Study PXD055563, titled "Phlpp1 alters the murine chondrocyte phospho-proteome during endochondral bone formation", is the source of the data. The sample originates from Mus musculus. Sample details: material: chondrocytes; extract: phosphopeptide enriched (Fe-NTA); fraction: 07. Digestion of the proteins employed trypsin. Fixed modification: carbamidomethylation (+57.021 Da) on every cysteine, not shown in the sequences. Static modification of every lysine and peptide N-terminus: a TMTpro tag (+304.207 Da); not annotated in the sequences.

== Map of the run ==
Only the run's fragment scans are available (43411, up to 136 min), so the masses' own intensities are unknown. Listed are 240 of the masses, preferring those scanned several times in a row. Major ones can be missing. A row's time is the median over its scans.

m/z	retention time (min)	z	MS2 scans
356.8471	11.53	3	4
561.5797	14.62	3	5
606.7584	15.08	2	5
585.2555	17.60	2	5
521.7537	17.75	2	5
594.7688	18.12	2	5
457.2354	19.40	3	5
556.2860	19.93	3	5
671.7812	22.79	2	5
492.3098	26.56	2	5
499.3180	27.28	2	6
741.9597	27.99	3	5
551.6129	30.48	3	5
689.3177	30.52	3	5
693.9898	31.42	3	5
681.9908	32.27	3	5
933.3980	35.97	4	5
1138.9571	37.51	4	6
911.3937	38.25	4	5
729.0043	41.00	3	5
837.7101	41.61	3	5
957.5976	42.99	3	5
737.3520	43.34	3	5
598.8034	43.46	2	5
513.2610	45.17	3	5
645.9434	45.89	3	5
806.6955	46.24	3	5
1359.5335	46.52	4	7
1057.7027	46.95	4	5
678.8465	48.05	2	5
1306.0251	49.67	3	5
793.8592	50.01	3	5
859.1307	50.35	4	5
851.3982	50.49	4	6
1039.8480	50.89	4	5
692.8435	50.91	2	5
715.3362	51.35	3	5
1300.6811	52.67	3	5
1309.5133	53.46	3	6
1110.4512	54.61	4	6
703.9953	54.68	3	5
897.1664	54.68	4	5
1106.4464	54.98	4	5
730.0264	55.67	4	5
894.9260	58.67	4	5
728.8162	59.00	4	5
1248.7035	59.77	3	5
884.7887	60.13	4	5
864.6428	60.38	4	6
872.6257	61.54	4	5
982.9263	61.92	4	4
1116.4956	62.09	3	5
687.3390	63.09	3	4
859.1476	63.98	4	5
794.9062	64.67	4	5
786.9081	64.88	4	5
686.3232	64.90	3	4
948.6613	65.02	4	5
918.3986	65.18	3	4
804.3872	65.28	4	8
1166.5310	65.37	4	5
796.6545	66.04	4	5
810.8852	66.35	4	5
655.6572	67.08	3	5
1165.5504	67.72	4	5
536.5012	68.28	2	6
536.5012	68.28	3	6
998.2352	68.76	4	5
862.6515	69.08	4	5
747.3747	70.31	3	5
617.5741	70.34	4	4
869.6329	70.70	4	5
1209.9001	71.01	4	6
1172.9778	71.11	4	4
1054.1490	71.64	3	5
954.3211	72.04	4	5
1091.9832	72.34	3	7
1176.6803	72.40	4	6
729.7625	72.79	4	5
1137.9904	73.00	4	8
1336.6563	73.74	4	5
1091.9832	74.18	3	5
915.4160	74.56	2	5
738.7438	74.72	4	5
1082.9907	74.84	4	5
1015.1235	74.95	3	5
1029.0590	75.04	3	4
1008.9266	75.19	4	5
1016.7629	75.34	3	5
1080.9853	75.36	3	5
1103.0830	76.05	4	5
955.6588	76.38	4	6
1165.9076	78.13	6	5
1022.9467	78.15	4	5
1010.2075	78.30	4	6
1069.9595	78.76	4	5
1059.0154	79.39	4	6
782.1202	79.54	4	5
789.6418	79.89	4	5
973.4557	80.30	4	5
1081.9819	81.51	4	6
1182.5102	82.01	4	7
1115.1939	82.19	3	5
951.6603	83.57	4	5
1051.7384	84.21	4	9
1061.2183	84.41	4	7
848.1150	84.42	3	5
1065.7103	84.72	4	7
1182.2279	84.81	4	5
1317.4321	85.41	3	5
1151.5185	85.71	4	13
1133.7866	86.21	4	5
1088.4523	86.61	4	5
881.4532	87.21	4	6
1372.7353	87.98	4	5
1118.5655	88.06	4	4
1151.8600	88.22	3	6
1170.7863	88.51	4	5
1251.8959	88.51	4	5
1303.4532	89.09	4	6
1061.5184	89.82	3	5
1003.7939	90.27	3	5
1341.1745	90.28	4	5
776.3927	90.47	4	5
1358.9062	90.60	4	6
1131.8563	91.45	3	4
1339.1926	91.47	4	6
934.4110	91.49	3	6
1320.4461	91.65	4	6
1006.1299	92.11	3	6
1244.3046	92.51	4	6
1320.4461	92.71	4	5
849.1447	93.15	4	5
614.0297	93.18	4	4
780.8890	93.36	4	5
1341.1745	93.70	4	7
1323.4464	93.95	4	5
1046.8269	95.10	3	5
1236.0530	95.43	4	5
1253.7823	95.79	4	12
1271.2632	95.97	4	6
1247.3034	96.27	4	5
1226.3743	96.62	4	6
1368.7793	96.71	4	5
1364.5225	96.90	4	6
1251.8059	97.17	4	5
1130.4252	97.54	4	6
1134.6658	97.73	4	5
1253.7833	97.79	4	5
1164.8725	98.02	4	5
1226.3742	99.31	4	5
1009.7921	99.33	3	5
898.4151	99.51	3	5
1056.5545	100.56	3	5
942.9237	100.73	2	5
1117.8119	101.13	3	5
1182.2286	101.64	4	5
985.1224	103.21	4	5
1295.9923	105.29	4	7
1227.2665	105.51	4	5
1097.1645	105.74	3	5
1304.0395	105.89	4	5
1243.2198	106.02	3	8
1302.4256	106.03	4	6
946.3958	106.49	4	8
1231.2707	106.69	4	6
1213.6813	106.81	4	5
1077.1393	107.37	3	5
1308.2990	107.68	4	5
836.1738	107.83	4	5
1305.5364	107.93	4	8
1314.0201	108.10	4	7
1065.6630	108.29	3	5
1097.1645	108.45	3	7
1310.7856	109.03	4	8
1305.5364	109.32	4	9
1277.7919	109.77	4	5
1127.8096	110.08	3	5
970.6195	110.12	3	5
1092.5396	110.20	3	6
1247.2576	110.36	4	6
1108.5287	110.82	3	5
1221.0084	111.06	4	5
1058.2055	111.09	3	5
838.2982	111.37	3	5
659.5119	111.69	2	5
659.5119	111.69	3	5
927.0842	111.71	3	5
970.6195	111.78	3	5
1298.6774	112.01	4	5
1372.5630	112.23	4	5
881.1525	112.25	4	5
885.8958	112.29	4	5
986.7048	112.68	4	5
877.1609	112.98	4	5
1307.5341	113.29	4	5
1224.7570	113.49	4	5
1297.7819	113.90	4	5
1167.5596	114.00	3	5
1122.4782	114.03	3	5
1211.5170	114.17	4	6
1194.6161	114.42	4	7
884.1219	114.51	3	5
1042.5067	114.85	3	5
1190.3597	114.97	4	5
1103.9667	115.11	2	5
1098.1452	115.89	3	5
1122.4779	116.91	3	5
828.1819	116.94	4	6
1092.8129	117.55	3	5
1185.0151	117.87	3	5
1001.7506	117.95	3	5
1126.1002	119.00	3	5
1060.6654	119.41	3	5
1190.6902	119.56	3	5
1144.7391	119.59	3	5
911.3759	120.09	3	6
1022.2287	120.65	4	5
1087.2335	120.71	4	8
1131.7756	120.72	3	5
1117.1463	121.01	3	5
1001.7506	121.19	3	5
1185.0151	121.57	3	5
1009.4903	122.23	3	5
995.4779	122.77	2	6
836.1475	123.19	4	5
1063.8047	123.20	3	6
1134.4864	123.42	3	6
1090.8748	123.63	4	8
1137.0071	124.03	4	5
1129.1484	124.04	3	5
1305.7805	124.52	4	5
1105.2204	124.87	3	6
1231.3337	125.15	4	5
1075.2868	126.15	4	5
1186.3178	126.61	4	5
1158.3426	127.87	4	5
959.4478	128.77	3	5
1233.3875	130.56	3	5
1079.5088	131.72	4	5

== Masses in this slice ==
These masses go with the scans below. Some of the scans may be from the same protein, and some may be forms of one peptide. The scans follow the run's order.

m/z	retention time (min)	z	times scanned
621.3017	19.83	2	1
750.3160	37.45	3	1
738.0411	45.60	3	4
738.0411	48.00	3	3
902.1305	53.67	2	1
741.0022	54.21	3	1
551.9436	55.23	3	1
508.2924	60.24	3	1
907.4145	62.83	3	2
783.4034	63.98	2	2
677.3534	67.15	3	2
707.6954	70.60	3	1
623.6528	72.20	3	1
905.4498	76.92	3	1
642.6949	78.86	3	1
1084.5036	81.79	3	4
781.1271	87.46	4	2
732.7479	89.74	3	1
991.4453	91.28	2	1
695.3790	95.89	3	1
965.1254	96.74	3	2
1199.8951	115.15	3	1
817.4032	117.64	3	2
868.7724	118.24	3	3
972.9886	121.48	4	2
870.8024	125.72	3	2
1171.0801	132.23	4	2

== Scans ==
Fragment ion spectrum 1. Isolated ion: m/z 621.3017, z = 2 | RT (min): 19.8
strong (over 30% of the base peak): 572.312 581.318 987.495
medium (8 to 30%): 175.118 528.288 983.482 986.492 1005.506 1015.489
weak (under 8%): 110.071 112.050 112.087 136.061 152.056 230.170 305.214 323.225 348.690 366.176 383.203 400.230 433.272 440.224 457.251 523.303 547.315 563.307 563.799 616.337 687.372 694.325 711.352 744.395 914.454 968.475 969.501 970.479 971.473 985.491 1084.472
Best match: QNS[Phospho]AGPQR, probability 0.99
Fragment ions: 112.087 (imm R-NH3), 175.118 (y_1+), 305.214 (tag ion), 383.203 (y_3-NH3+), 400.230 (y_3+), 433.272 (b_1+), 440.224 (y_4-NH3+), 457.251 (y_4+), 528.288 (y_5+), 547.315 (b_2+), 572.312 (prec-H3PO4++), 616.337 (b_3-H3PO4+), 687.372 (b_4-H3PO4+), 711.352 (y_7-H3PO4+), 744.395 (b_5-H3PO4+), 969.501 (b_7-H3PO4+)

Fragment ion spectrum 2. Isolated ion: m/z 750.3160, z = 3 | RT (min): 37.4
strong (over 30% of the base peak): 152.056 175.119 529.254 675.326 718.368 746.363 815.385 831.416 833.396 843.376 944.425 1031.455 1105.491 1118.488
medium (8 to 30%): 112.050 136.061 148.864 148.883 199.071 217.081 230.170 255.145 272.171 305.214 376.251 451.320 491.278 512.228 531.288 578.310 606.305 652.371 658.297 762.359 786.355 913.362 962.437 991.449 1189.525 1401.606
Best match: ADDS[Phospho]ASEASSTGQEPCPR, probability 0.98
Fragment ions: 175.119 (y_1+), 199.071 (int SE-H2O), 217.081 (int SE), 255.145 (y_2-NH3+), 272.171 (y_2+), 305.214 (tag ion), 376.251 (b_1+), 491.278 (b_2+), 512.228 (y_4-NH3+), 529.254 (y_4+), 578.310 (a_3+), 606.305 (b_3+), 658.297 (y_5+), 675.326 (b_4-H3PO4+), 746.363 (b_5-H3PO4+), 786.355 (y_6+), 833.396 (b_6-H3PO4+), 843.376 (y_7+), 913.362 (b_6-H2O+), 944.425 (y_8+), 962.437 (b_7-H3PO4+), 1031.455 (y_9+), 1118.488 (y_10+), 1189.525 (y_11+)

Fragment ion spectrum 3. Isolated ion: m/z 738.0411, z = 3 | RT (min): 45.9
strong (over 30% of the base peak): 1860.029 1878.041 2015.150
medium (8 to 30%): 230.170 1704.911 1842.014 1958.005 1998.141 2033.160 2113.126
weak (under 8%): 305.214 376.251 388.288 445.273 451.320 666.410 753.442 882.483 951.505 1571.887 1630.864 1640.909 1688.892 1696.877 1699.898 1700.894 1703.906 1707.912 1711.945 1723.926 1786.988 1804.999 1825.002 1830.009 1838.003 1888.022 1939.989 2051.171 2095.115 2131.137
Best match: AS[Phospho]TSKS[Phospho]ESSQK, probability 0.45 or AS[Phospho]TS[Phospho]KSESSQK, probability 0.25 or AS[Phospho]T[Phospho]SKSESSQK, probability 0.10 or something else, probability 0.20
Fragment ions for the first candidate: 305.214 (tag ion), 376.251 (b_1+), 445.273 (b_2-H3PO4+), 451.320 (y_1+), 666.410 (y_3+), 753.442 (y_4+), 882.483 (y_5+), 951.505 (y_6-H3PO4+), 1571.887 (y_9-H3PO4+)

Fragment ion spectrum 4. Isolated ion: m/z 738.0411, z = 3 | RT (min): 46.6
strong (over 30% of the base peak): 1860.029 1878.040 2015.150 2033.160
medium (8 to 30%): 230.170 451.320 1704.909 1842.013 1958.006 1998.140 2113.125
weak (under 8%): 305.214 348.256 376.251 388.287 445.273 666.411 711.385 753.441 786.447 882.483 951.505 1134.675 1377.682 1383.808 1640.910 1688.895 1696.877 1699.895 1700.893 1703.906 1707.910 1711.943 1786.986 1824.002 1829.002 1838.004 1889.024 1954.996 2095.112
Best match: AS[Phospho]TSKS[Phospho]ESSQK, probability 0.70 or AS[Phospho]TS[Phospho]KSESSQK, probability 0.10 or something else, probability 0.20
Fragment ions for the first candidate: 305.214 (tag ion), 348.256 (a_1+), 376.251 (b_1+), 445.273 (b_2-H3PO4+), 451.320 (y_1+), 666.411 (y_3+), 753.441 (y_4+), 786.447 (y_9-H3PO4++), 882.483 (y_5+), 951.505 (y_6-H3PO4+), 1383.808 (y_7-H3PO4+)

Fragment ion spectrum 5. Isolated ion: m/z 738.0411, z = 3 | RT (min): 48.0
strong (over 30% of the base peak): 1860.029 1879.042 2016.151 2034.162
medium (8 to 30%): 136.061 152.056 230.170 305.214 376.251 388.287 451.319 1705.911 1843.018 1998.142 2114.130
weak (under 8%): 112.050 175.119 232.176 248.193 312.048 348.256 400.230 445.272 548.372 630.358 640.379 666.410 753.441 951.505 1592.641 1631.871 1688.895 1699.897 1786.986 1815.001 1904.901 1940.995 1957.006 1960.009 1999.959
Best match: AS[Phospho]TSKS[Phospho]ESSQK, probability 0.40 or AS[Phospho]TS[Phospho]KSESSQK, probability 0.15 or AS[Phospho]T[Phospho]SKSESSQK, probability 0.10 or ASTS[Phospho]KS[Phospho]ESSQK, probability 0.05 or something else, probability 0.30
Fragment ions for the first candidate: 305.214 (tag ion), 348.256 (a_1+), 376.251 (b_1+), 445.272 (b_2-H3PO4+), 451.319 (y_1+), 666.410 (y_3+), 753.441 (y_4+), 951.505 (y_6-H3PO4+)

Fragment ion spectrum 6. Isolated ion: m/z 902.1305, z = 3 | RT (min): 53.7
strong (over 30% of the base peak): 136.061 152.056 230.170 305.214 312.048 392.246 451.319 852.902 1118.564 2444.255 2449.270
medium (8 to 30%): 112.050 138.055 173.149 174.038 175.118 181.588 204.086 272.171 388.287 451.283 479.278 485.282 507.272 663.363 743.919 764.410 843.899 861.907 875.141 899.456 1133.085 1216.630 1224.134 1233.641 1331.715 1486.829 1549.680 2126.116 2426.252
Best match: SSPSTGS[Phospho]LDSGNESKEK selected as M+2, probability 0.85 or something else, probability 0.15
Fragment ions: 305.214 (tag ion), 392.246 (b_1+), 451.283 (a_2+), 451.319 (y_1+), 479.278 (b_2+), 663.363 (b_4+), 743.919 (y_8++), 764.410 (b_5+), 1118.564 (b_9-H3PO4+), 1486.829 (y_8+), 2126.116 (y_15-H3PO4+)

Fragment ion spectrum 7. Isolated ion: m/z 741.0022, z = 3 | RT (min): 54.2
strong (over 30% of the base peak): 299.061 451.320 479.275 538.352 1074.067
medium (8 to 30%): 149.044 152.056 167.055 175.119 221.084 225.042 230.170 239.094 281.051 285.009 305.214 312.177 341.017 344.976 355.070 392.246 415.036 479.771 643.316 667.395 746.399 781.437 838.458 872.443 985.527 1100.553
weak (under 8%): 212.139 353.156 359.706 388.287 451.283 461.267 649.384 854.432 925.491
Best match: SSPS[Phospho]TGS[Phospho]LDSGNESK, probability 0.55 or SSPST[Phospho]GS[Phospho]LDSGNESK, probability 0.25 or SS[Phospho]PSTGS[Phospho]LDSGNESK, probability 0.10
Fragment ions for the first candidate: 305.214 (tag ion), 392.246 (b_1+), 451.283 (a_2+), 451.320 (y_1+), 461.267 (b_2-H2O+), 479.275 (b_2+), 538.352 (y_2+), 649.384 (y_3-H2O+), 667.395 (y_3+), 746.399 (b_5-H3PO4+), 781.437 (y_4+), 838.458 (y_5+), 925.491 (y_6+)

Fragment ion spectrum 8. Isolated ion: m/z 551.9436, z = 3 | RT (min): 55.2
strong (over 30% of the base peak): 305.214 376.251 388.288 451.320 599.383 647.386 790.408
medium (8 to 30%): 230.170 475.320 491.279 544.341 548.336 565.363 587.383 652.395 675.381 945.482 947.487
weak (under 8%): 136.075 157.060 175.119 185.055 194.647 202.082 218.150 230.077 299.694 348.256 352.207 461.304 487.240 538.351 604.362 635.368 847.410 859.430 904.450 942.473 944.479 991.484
Best match: AVS[Phospho]MDNSNK, probability 0.99
Fragment ions: 202.082 (int NS), 230.077 (int DN), 305.214 (tag ion), 348.256 (a_1+), 376.251 (b_1+), 451.320 (y_1+), 475.320 (b_2+), 544.341 (b_3-H3PO4+), 548.336 (y_2-NH3+), 565.363 (y_2+), 635.368 (y_3-NH3+), 652.395 (y_3+), 675.381 (b_4-H3PO4+), 790.408 (b_5-H3PO4+), 904.450 (b_6-H3PO4+), 991.484 (b_7-H3PO4+)

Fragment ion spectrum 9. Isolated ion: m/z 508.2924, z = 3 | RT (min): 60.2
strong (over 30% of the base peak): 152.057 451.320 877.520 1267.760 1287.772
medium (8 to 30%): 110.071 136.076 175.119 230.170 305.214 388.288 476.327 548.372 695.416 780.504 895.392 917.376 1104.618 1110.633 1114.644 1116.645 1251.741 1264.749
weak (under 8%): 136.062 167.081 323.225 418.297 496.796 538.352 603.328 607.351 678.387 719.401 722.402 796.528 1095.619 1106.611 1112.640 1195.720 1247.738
Best match: RYALS[Phospho]PK, probability 0.98
Fragment ions: 136.076 (imm Y), 305.214 (tag ion), 451.320 (y_1+), 548.372 (y_2+), 607.351 (b_2-NH3+), 678.387 (b_3-NH3+), 695.416 (b_3+), 877.520 (b_5-H3PO4+)

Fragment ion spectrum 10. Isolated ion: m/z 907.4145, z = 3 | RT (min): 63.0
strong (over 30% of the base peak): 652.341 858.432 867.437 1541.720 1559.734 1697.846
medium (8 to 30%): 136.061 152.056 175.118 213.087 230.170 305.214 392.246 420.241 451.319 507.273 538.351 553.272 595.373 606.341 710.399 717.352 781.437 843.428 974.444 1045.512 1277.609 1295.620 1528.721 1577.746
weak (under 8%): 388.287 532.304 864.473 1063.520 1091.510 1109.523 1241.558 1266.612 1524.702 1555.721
Best match: SSS[Phospho]YSEANEPDLQM[Oxidation]AN[Deamidated]GSK, probability 0.55 or something else, probability 0.45
Fragment ions: 305.214 (tag ion), 392.246 (b_1+), 451.319 (y_1+), 538.351 (y_2+), 595.373 (y_3+), 710.399 (y_4+), 781.437 (y_5+), 864.473 (y_6-CH4SO+), 1241.558 (b_9-H3PO4+)

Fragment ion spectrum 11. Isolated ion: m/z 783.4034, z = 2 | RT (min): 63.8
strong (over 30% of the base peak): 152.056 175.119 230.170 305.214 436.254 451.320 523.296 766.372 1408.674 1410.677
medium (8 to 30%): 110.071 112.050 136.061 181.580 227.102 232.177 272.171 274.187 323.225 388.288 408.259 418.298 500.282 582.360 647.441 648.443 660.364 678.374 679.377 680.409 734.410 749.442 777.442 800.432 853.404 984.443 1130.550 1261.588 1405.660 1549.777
Best match: MSQDSMMK, probability 0.99
Fragment ions: 305.214 (tag ion), 408.259 (a_1+), 436.254 (b_1+), 451.320 (y_1+), 582.360 (y_2+), 766.372 (b_4+), 800.432 (y_4+), 853.404 (b_5+), 984.443 (b_6+), 1130.550 (y_7+)

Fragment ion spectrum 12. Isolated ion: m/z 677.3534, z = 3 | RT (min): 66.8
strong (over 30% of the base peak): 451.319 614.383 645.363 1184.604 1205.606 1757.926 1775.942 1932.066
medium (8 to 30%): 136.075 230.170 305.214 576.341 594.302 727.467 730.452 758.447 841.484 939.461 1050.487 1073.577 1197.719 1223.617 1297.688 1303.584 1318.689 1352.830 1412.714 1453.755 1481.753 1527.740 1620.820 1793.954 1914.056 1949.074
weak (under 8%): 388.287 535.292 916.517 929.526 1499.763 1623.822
Best match: RDS[Phospho]LTGSSDLYK, probability 0.95
Fragment ions: 136.075 (imm Y), 305.214 (tag ion), 451.319 (y_1+), 576.341 (b_2+), 614.383 (y_2+), 645.363 (b_3-H3PO4+), 727.467 (y_3+), 758.447 (b_4-H3PO4+), 916.517 (b_6-H3PO4+), 929.526 (y_5+), 939.461 (b_5-H2O+), 1073.577 (y_7+), 1205.606 (b_9-H3PO4+), 1303.584 (b_9+), 1318.689 (b_10-H3PO4+), 1481.753 (b_11-H3PO4+)

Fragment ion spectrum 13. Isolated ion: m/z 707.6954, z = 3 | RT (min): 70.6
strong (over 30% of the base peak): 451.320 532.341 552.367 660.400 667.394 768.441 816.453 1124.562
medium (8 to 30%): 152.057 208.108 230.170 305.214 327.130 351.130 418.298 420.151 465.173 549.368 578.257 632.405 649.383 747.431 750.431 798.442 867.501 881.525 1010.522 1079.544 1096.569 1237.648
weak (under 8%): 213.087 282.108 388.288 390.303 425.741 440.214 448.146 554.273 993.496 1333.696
Best match: LNQSS[Phospho]PDNLTDTK, probability 0.98
Fragment ions: 213.087 (int PD), 305.214 (tag ion), 327.130 (int PDN), 390.303 (a_1+), 418.298 (b_1+), 440.214 (int PDNL), 451.320 (y_1+), 532.341 (b_2+), 552.367 (y_2+), 632.405 (a_3+), 649.383 (y_3-H2O+), 660.400 (b_3+), 667.394 (y_3+), 747.431 (b_4+), 750.431 (y_4-H2O+), 768.441 (y_4+), 816.453 (b_5-H3PO4+), 881.525 (y_5+)

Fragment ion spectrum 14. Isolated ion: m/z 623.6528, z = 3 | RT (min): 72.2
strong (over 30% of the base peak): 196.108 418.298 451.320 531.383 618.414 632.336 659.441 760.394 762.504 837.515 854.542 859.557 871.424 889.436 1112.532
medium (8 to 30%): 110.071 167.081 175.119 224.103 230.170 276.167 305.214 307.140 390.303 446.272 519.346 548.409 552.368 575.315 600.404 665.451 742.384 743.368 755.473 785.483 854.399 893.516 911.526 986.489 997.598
Best match: LLQGS[Phospho]PEQGEAVTR, probability 0.99
Fragment ions: 175.119 (y_1+), 276.167 (y_2+), 305.214 (tag ion), 390.303 (a_1+), 418.298 (b_1+), 446.272 (y_4+), 531.383 (b_2+), 575.315 (y_5+), 632.336 (y_6+), 659.441 (b_3+), 742.384 (y_7-H2O+), 743.368 (y_7-NH3+), 760.394 (y_7+), 785.483 (b_5-H3PO4+), 871.424 (y_8-H2O+), 889.436 (y_8+), 986.489 (y_9+), 1112.532 (y_11-H3PO4+)

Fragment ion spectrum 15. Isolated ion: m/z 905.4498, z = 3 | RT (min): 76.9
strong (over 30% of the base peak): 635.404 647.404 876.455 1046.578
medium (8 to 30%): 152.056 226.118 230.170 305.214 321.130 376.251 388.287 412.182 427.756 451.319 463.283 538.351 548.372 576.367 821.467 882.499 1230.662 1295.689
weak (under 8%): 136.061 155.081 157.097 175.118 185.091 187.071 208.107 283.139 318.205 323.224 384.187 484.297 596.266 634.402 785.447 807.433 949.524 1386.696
Best match: ASLACS[Phospho]PLGGGEPSPGAGEPSK, probability 0.99
Fragment ions: 155.081 (int PG), 157.097 (int PS-CO), 185.091 (int PS), 187.071 (int GE), 226.118 (int PGA), 283.139 (int PGAG), 305.214 (tag ion), 318.205 (y_3++), 376.251 (b_1+), 412.182 (int PGAGE), 451.319 (y_1+), 463.283 (b_2+), 538.351 (y_2+), 548.372 (a_3+), 576.367 (b_3+), 635.404 (y_3+), 647.404 (b_4+), 807.433 (b_5+), 821.467 (y_5+), 876.455 (b_6-H3PO4+), 949.524 (y_7+), 1046.578 (y_8+), 1230.662 (y_10+), 1386.696 (b_12-H3PO4+)

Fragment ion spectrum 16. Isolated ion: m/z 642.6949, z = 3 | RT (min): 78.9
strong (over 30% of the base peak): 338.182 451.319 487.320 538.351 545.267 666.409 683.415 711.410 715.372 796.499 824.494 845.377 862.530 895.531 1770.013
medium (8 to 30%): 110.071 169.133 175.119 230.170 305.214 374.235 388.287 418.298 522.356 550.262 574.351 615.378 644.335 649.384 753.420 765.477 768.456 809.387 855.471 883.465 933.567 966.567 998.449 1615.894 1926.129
Best match: S[Phospho]LSHLAAPVQSK, probability 0.95 or SLS[Phospho]HLAAPVQSK, probability 0.05
Fragment ions for the first candidate: 110.071 (imm H), 305.214 (tag ion), 338.182 (int LSH), 374.235 (y_4-H2O++), 451.319 (y_1+), 487.320 (b_2-H3PO4+), 538.351 (y_2+), 574.351 (b_3-H3PO4+), 644.335 (a_3+), 649.384 (y_3-NH3+), 666.409 (y_3+), 711.410 (b_4-H3PO4+), 765.477 (y_4+), 809.387 (b_4+), 824.494 (b_5-H3PO4+), 862.530 (y_5+), 895.531 (b_6-H3PO4+), 933.567 (y_6+), 966.567 (b_7-H3PO4+)

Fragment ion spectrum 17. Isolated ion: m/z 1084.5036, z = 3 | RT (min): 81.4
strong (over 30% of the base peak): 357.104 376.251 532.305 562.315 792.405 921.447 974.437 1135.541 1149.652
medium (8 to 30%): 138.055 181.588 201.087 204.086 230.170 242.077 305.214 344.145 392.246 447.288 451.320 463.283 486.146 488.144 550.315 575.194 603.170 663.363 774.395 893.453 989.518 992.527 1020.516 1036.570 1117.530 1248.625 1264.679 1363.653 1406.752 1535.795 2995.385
Best match: SAS[Phospho]PDDDLGSSNWEAADLGNEERK, probability 0.90
Fragment ions: 305.214 (tag ion), 344.145 (int DDL), 392.246 (b_1+), 451.320 (y_1+), 463.283 (b_2+), 532.305 (b_3-H3PO4+), 974.437 (b_7-H3PO4+), 1036.570 (y_6+), 1149.652 (y_7+), 1264.679 (y_8+), 1406.752 (y_10+), 1535.795 (y_11+)

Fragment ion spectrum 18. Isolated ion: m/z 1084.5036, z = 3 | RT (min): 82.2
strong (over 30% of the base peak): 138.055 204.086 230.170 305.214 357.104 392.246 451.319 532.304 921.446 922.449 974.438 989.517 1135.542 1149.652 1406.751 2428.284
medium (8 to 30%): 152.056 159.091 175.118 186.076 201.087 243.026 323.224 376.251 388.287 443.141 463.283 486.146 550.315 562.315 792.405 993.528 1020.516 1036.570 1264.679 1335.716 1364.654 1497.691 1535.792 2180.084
The same precursor as scan 17. Shared peaks include that scan's b_1+, b_2+, y_1+, y_6+, y_7+, y_8+, y_10+ and y_11+.
Best match: SAS[Phospho]PDDDLGSSNWEAADLGNEERK, probability 0.90
Fragment ions: 159.091 (imm W), 201.087 (int EA), 305.214 (tag ion), 392.246 (b_1+), 443.141 (int PDDD), 451.319 (y_1+), 463.283 (b_2+), 532.304 (b_3-H3PO4+), 974.438 (b_7-H3PO4+), 1036.570 (y_6+), 1149.652 (y_7+), 1264.679 (y_8+), 1335.716 (y_9+), 1406.751 (y_10+), 1535.792 (y_11+), 2180.084 (y_17+)

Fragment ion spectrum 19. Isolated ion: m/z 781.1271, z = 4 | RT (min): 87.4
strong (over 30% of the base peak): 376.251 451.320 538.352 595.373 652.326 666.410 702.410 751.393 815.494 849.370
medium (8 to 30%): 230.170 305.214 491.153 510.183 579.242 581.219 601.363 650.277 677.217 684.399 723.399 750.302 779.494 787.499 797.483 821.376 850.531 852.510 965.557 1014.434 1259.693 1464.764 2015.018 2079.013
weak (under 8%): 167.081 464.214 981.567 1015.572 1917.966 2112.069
Best match: S[Phospho]YDVPPPPM[Oxidation]EPDHPFYSNISK, probability 0.90
Fragment ions: 305.214 (tag ion), 451.320 (y_1+), 538.352 (y_2+), 652.326 (b_3-H3PO4+), 750.302 (b_3+), 751.393 (b_4-H3PO4+), 821.376 (a_4+), 849.370 (b_4+), 852.510 (y_5+), 1015.572 (y_6+), 1259.693 (y_8+), 1917.966 (y_14-CH4SO+), 2015.018 (y_15-CH4SO+), 2079.013 (y_15+), 2112.069 (y_16-CH4SO+)

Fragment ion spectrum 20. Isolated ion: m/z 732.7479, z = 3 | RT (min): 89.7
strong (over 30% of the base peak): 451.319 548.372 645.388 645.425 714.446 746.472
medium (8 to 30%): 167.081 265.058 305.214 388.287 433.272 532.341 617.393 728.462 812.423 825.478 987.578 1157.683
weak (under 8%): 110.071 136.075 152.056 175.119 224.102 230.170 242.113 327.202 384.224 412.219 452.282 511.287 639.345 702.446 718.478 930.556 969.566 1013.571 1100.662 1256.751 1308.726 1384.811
Best match: QVLTPSGLGVQPS[Phospho]PK, probability 0.99
Fragment ions: 224.102 (int PSG-H2O), 242.113 (int PSG), 265.058 (int PS[Phospho]), 305.214 (tag ion), 327.202 (int GLGV), 412.219 (int PSGLG), 433.272 (b_1+), 451.319 (y_1+), 511.287 (int PSGLGV), 532.341 (b_2+), 548.372 (y_2+), 617.393 (y_3-H3PO4+), 645.425 (b_3+), 714.446 (y_4-H3PO4+), 718.478 (a_4+), 728.462 (b_4-H2O+), 746.472 (b_4+), 812.423 (y_4+), 930.556 (b_6+), 969.566 (b_7-H2O+), 987.578 (b_7+), 1100.662 (b_8+), 1157.683 (b_9+), 1256.751 (b_10+), 1384.811 (b_11+)

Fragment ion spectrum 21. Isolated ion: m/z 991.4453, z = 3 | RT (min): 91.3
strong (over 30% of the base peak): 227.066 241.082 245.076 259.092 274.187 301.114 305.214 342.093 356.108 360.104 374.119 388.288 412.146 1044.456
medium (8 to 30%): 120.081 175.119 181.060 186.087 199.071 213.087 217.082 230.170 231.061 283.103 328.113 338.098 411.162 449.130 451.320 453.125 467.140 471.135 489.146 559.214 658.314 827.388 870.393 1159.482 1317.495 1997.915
Best match: no peptide assigned

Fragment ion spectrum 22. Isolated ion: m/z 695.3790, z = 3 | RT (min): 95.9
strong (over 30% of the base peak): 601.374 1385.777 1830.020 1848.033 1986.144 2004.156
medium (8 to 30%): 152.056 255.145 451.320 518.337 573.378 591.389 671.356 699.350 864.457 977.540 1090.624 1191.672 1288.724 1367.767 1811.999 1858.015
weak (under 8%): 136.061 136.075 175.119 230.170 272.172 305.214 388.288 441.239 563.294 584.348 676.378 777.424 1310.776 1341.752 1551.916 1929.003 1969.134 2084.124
Best match: GRT[Phospho]PPTLLSTLQYPR, probability 0.99
Fragment ions: 136.075 (imm Y), 175.119 (y_1+), 255.145 (y_2-NH3+), 272.172 (y_2+), 305.214 (tag ion), 518.337 (b_2+), 563.294 (y_4+), 601.374 (b_3-H3PO4+), 671.356 (a_3+), 676.378 (y_5+), 699.350 (b_3+), 777.424 (y_6+), 864.457 (y_7+), 977.540 (y_8+), 1090.624 (y_9+), 1191.672 (y_10+), 1288.724 (y_11+), 1310.776 (b_10-H3PO4+), 1367.767 (y_12-H2O+), 1385.777 (y_12+), 1551.916 (b_12-H3PO4+), 2084.124 (prec+)

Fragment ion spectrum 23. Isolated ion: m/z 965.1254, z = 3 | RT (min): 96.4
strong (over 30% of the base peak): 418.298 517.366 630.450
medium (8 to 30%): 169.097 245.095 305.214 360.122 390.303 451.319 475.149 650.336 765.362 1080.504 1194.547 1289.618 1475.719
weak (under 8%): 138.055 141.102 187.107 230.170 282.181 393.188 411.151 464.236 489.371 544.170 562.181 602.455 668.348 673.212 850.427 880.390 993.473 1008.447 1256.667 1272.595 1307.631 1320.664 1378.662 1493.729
Best match: LVLPM[Oxidation]DDSEPALNSLDDTRHS[Phospho]PA, probability 0.95
Fragment ions: 169.097 (y_2-H2O+), 187.107 (y_2+), 245.095 (int PM[Oxidation]), 282.181 (int PAL), 305.214 (tag ion), 360.122 (int PM[Oxidation]D), 390.303 (a_1+), 393.188 (y_4-H3PO4+), 418.298 (b_1+), 475.149 (int PM[Oxidation]DD), 489.371 (a_2+), 517.366 (b_2+), 562.181 (int PM[Oxidation]DDS), 602.455 (a_3+), 630.450 (b_3+), 650.336 (y_6-H3PO4+), 765.362 (y_7-H3PO4+), 880.390 (y_8-H3PO4+), 993.473 (y_9-H3PO4+), 1080.504 (y_10-H3PO4+), 1194.547 (y_11-H3PO4+), 1256.667 (b_9-CH4SO+), 1307.631 (y_12-H3PO4+), 1320.664 (b_9+), 1378.662 (y_13-H3PO4+), 1475.719 (y_14-H3PO4+)

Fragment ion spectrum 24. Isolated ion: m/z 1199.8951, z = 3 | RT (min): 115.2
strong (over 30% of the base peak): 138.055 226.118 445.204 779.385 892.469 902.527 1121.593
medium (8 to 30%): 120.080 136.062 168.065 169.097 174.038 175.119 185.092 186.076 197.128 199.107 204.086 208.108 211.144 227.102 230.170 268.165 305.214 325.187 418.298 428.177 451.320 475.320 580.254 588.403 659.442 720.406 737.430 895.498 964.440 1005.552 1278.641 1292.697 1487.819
Best match: SSANDLLASDIFASEPPGQMS[Phospho]PTGQPAVPQSN, probability 0.50 or something else, probability 0.50
Fragment ions: 120.080 (imm F), 268.165 (int PAV), 305.214 (tag ion), 325.187 (int VPQ), 428.177 (y_4-NH3+), 445.204 (y_4+), 779.385 (b_5+), 892.469 (b_6+), 1005.552 (b_7+), 1278.641 (b_10+)

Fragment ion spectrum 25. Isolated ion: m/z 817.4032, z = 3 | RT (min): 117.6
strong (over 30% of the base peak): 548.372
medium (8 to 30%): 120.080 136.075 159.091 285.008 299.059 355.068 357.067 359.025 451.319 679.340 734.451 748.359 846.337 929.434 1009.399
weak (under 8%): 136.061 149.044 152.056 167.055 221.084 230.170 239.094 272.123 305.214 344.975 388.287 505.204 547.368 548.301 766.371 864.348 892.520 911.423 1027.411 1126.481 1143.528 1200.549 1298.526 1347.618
Best match: SSS[Phospho]MSYVDGFIGTWPK, probability 0.45 or SS[Phospho]SMSYVDGFIGTWPK, probability 0.35 or S[Phospho]SSMSYVDGFIGTWPK, probability 0.20
Fragment ions for the first candidate: 120.080 (imm F), 136.075 (imm Y), 159.091 (imm W), 272.123 (int VDG), 305.214 (tag ion), 451.319 (y_1+), 548.301 (b_3-H3PO4+), 548.372 (y_2+), 679.340 (b_4-H3PO4+), 734.451 (y_3+), 766.371 (b_5-H3PO4+), 846.337 (b_5-H2O+), 864.348 (b_5+), 892.520 (y_5+), 929.434 (b_6-H3PO4+), 1009.399 (b_6-H2O+), 1027.411 (b_6+), 1126.481 (b_7+), 1143.528 (b_8-H3PO4+), 1200.549 (b_9-H3PO4+), 1298.526 (b_9+), 1347.618 (b_10-H3PO4+)

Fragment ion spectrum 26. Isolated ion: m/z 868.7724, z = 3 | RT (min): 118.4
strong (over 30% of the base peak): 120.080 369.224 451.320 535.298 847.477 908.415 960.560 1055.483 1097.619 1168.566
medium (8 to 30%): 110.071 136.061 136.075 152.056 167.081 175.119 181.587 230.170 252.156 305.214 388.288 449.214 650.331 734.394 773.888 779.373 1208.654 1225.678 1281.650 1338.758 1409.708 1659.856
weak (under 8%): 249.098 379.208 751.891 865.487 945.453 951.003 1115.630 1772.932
Best match: TEDEEFLIQHLLQAPS[Phospho]PPR, probability 0.99
Fragment ions: 110.071 (imm H), 120.080 (imm F), 175.119 (y_1+), 305.214 (tag ion), 369.224 (y_3+), 379.208 (int IQH), 535.298 (b_2+), 650.331 (b_3+), 734.394 (y_7-H3PO4+), 773.888 (b_10++), 779.373 (b_4+), 847.477 (y_8-H3PO4+), 908.415 (b_5+), 945.453 (y_8+), 951.003 (b_13++), 960.560 (y_9-H3PO4+), 1055.483 (b_6+), 1097.619 (y_10-H3PO4+), 1168.566 (b_7+), 1225.678 (y_11-H3PO4+), 1281.650 (b_8+), 1338.758 (y_12-H3PO4+), 1409.708 (b_9+), 1659.856 (b_11+), 1772.932 (b_12+)

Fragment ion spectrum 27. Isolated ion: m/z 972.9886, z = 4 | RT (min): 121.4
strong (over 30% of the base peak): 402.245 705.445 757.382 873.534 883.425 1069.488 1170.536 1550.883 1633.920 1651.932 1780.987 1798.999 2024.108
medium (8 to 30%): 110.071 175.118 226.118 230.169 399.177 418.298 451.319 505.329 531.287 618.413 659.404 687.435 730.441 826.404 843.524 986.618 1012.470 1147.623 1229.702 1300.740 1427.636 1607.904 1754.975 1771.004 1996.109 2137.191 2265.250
Best match: LSLSPALQDALHTFPQLQVEQTGEGS[Phospho]PEEGAVR, probability 0.99
Fragment ions: 110.071 (imm H), 175.118 (y_1+), 226.118 (int PQ), 402.245 (y_4+), 418.298 (b_1+), 505.329 (b_2+), 531.287 (y_5+), 618.413 (b_3+), 687.435 (b_4-H2O+), 705.445 (b_4+), 757.382 (y_7+), 826.404 (y_8-H3PO4+), 873.534 (b_6+), 883.425 (y_9-H3PO4+), 986.618 (b_7+), 1012.470 (y_10-H3PO4+), 1069.488 (y_11-H3PO4+), 1170.536 (y_12-H3PO4+), 1229.702 (b_9+), 1300.740 (b_10+), 1427.636 (y_14-H3PO4+), 1550.883 (b_12+), 1633.920 (b_13-H2O+), 1651.932 (b_13+), 1771.004 (a_14+), 1780.987 (b_14-H2O+), 1798.999 (b_14+), 1996.109 (a_16+), 2024.108 (b_16+), 2137.191 (b_17+), 2265.250 (b_18+)

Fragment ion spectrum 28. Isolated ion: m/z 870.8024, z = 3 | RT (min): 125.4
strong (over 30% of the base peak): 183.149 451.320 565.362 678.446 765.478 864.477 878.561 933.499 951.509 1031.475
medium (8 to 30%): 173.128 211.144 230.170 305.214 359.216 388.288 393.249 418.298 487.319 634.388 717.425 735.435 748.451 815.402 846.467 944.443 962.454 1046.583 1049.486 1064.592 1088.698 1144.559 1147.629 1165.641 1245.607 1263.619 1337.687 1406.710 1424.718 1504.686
Best match: LS[Phospho]FTESLTGDSPLLSLNK, probability 0.99
Fragment ions: 183.149 (int PL-CO), 211.144 (int PL), 305.214 (tag ion), 418.298 (b_1+), 451.320 (y_1+), 487.319 (b_2-H3PO4+), 565.362 (y_2+), 634.388 (b_3-H3PO4+), 678.446 (y_3+), 735.435 (b_4-H3PO4+), 748.451 (y_4-NH3+), 765.478 (y_4+), 815.402 (b_4-H2O+), 864.477 (b_5-H3PO4+), 878.561 (y_5+), 944.443 (b_5-H2O+), 951.509 (b_6-H3PO4+), 962.454 (b_5+), 1031.475 (b_6-H2O+), 1049.486 (b_6+), 1064.592 (b_7-H3PO4+), 1088.698 (y_7+), 1144.559 (b_7-H2O+), 1165.641 (b_8-H3PO4+), 1245.607 (b_8-H2O+), 1263.619 (b_8+), 1337.687 (b_10-H3PO4+), 1424.718 (b_11-H3PO4+), 1504.686 (b_11-H2O+)

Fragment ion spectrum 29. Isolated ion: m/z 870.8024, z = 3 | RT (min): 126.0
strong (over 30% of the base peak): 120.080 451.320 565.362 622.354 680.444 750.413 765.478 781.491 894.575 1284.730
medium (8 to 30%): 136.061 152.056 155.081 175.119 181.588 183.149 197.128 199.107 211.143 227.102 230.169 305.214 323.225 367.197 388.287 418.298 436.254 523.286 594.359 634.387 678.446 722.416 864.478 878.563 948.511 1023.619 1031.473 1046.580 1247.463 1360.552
Same precursor as scan 28. Recurring here: scan 28's b_1+, y_1+, y_2+, y_3+, y_4+ and y_5+.
Best match: LS[Phospho]FTESLTGDSPLLSLNK, probability 0.70 or LSFT[Phospho]ESLTGDSPLLSLNK, probability 0.20 or something else, probability 0.10
Fragment ions for the first candidate: 120.080 (imm F), 305.214 (tag ion), 418.298 (b_1+), 451.320 (y_1+), 565.362 (y_2+), 634.387 (b_3-H3PO4+), 678.446 (y_3+), 765.478 (y_4+), 864.478 (b_5-H3PO4+), 878.563 (y_5+), 1031.473 (b_6-H2O+)

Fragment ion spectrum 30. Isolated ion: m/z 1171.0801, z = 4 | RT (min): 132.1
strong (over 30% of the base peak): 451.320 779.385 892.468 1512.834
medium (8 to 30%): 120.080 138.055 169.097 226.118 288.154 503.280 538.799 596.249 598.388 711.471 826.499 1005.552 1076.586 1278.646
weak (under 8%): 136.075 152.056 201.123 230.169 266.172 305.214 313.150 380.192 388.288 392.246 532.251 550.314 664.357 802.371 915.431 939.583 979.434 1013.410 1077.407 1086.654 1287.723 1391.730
Best match: SSANDLLASDIFASEPPGQM[Oxidation]S[Phospho]PTGQPAVPQSNFLDLFK, probability 0.65 or SSANDLLASDIFAS[Phospho]EPPGQM[Oxidation]SPTGQPAVPQSNFLDLFK, probability 0.15 or SSANDLLASDIFASEPPGQM[Oxidation]SPT[Phospho]GQPAVPQSNFLDLFK, probability 0.05
Fragment ions for the first candidate: 120.080 (imm F), 169.097 (int PA), 226.118 (int QP), 305.214 (tag ion), 313.150 (int PQS), 380.192 (int PPGQ), 392.246 (b_1+), 451.320 (y_1+), 550.314 (b_3+), 598.388 (y_2+), 664.357 (b_4+), 711.471 (y_3+), 779.385 (b_5+), 826.499 (y_4+), 892.468 (b_6+), 939.583 (y_5+), 1005.552 (b_7+), 1076.586 (b_8+), 1086.654 (y_6+), 1278.646 (b_10+), 1287.723 (y_8+), 1391.730 (b_11+), 1512.834 (y_10+)

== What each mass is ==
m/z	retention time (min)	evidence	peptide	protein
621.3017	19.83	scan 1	QNS[Phospho]AGPQR	Dab2ip
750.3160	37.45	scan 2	ADDS[Phospho]ASEASSTGQEPCPR	Klhdc4
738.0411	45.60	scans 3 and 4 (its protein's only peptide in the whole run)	AS[Phospho]TSKS[Phospho]ESSQK (uncertain)	Rps6, if the peptide is right (rests on one peptide)
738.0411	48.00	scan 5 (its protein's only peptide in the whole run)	AS[Phospho]TSKS[Phospho]ESSQK (only a guess)	Rps6, if the peptide is right (rests on one peptide)
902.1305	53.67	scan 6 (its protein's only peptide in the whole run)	SSPSTGS[Phospho]LDSGNESKEK selected as M+2	Acap2 (rests on one peptide)
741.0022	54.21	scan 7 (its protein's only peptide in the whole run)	SSPS[Phospho]TGS[Phospho]LDSGNESK (site uncertain)	Acap2 (rests on one peptide)
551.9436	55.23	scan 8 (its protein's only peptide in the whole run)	AVS[Phospho]MDNSNK	Foxo3 (rests on one peptide)
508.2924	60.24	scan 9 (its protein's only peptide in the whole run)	RYALS[Phospho]PK	Fam98b (rests on one peptide)
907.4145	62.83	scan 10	SSS[Phospho]YSEANEPDLQM[Oxidation]AN[Deamidated]GSK (uncertain)	Dab2ip, if the peptide is right
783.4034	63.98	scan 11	MSQDSMMK	Dab2
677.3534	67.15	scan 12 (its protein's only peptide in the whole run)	RDS[Phospho]LTGSSDLYK	Pum1 (rests on one peptide)
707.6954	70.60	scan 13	LNQSS[Phospho]PDNLTDTK	Camsap2
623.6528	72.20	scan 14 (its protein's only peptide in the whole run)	LLQGS[Phospho]PEQGEAVTR	Thumpd2 (rests on one peptide)
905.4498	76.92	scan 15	ASLACS[Phospho]PLGGGEPSPGAGEPSK	Prr12
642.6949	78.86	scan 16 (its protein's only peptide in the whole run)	S[Phospho]LSHLAAPVQSK (site uncertain)	Golga2 (rests on one peptide)
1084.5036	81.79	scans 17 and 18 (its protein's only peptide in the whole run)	SAS[Phospho]PDDDLGSSNWEAADLGNEERK	Smap (rests on one peptide)
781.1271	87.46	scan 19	S[Phospho]YDVPPPPM[Oxidation]EPDHPFYSNISK	Pgam1
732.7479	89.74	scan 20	QVLTPSGLGVQPS[Phospho]PK	Klhdc4
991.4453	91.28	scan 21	no label	-
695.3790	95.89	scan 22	GRT[Phospho]PPTLLSTLQYPR	Dab2ip
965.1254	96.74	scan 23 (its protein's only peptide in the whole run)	LVLPM[Oxidation]DDSEPALNSLDDTRHS[Phospho]PA	Slc9a6 (rests on one peptide)
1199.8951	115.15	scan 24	SSANDLLASDIFASEPPGQMS[Phospho]PTGQPAVPQSN (uncertain)	Dab2, if the peptide is right
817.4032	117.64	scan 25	SSS[Phospho]MSYVDGFIGTWPK (site uncertain)	Camsap2
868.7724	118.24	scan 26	TEDEEFLIQHLLQAPS[Phospho]PPR	Prr12
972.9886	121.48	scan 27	LSLSPALQDALHTFPQLQVEQTGEGS[Phospho]PEEGAVR	Prr12
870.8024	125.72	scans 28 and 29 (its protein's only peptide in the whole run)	LS[Phospho]FTESLTGDSPLLSLNK	Nfkb1 (rests on one peptide)
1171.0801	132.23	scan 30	SSANDLLASDIFASEPPGQM[Oxidation]S[Phospho]PTGQPAVPQSNFLDLFK (site uncertain)	Dab2

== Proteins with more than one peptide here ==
- Scans 1 and 22: 2 peptides of Disabled homolog 2-interacting protein (Dab2ip, Q3UHC7). These scans cover residues 908-915 and 933-947 of its 1189 residues. Scan 10 may belong here too.
- Scans 2 and 20: 2 peptides of Kelch domain-containing protein 4 (Klhdc4, Q921I2). These scans cover residues 400-432 of its 584 residues.
- Scans 6 and 7: 2 peptides of Arf-GAP with coiled-coil, ANK repeat and PH domain-containing protein 2 (Acap2, Q6ZQK5). These scans cover residues 378-394 of its 770 residues.
- Scans 11 and 30: 2 peptides of Disabled homolog 2 (Dab2, P98078). These scans cover residues 68-75 and 448-485 of its 766 residues. Scan 24 may belong here too.
- Scans 13 and 25: 2 peptides of Calmodulin-regulated spectrin-associated protein 2 (Camsap2, Q8C1B1). These scans cover residues 389-404 and 569-581 of its 1461 residues.
- Scans 15, 26 and 27: 3 peptides of Proline-rich protein 12 (Prr12, E9PYL2). These scans cover residues 325-346, 633-651 and 1899-1931 of its 2035 residues.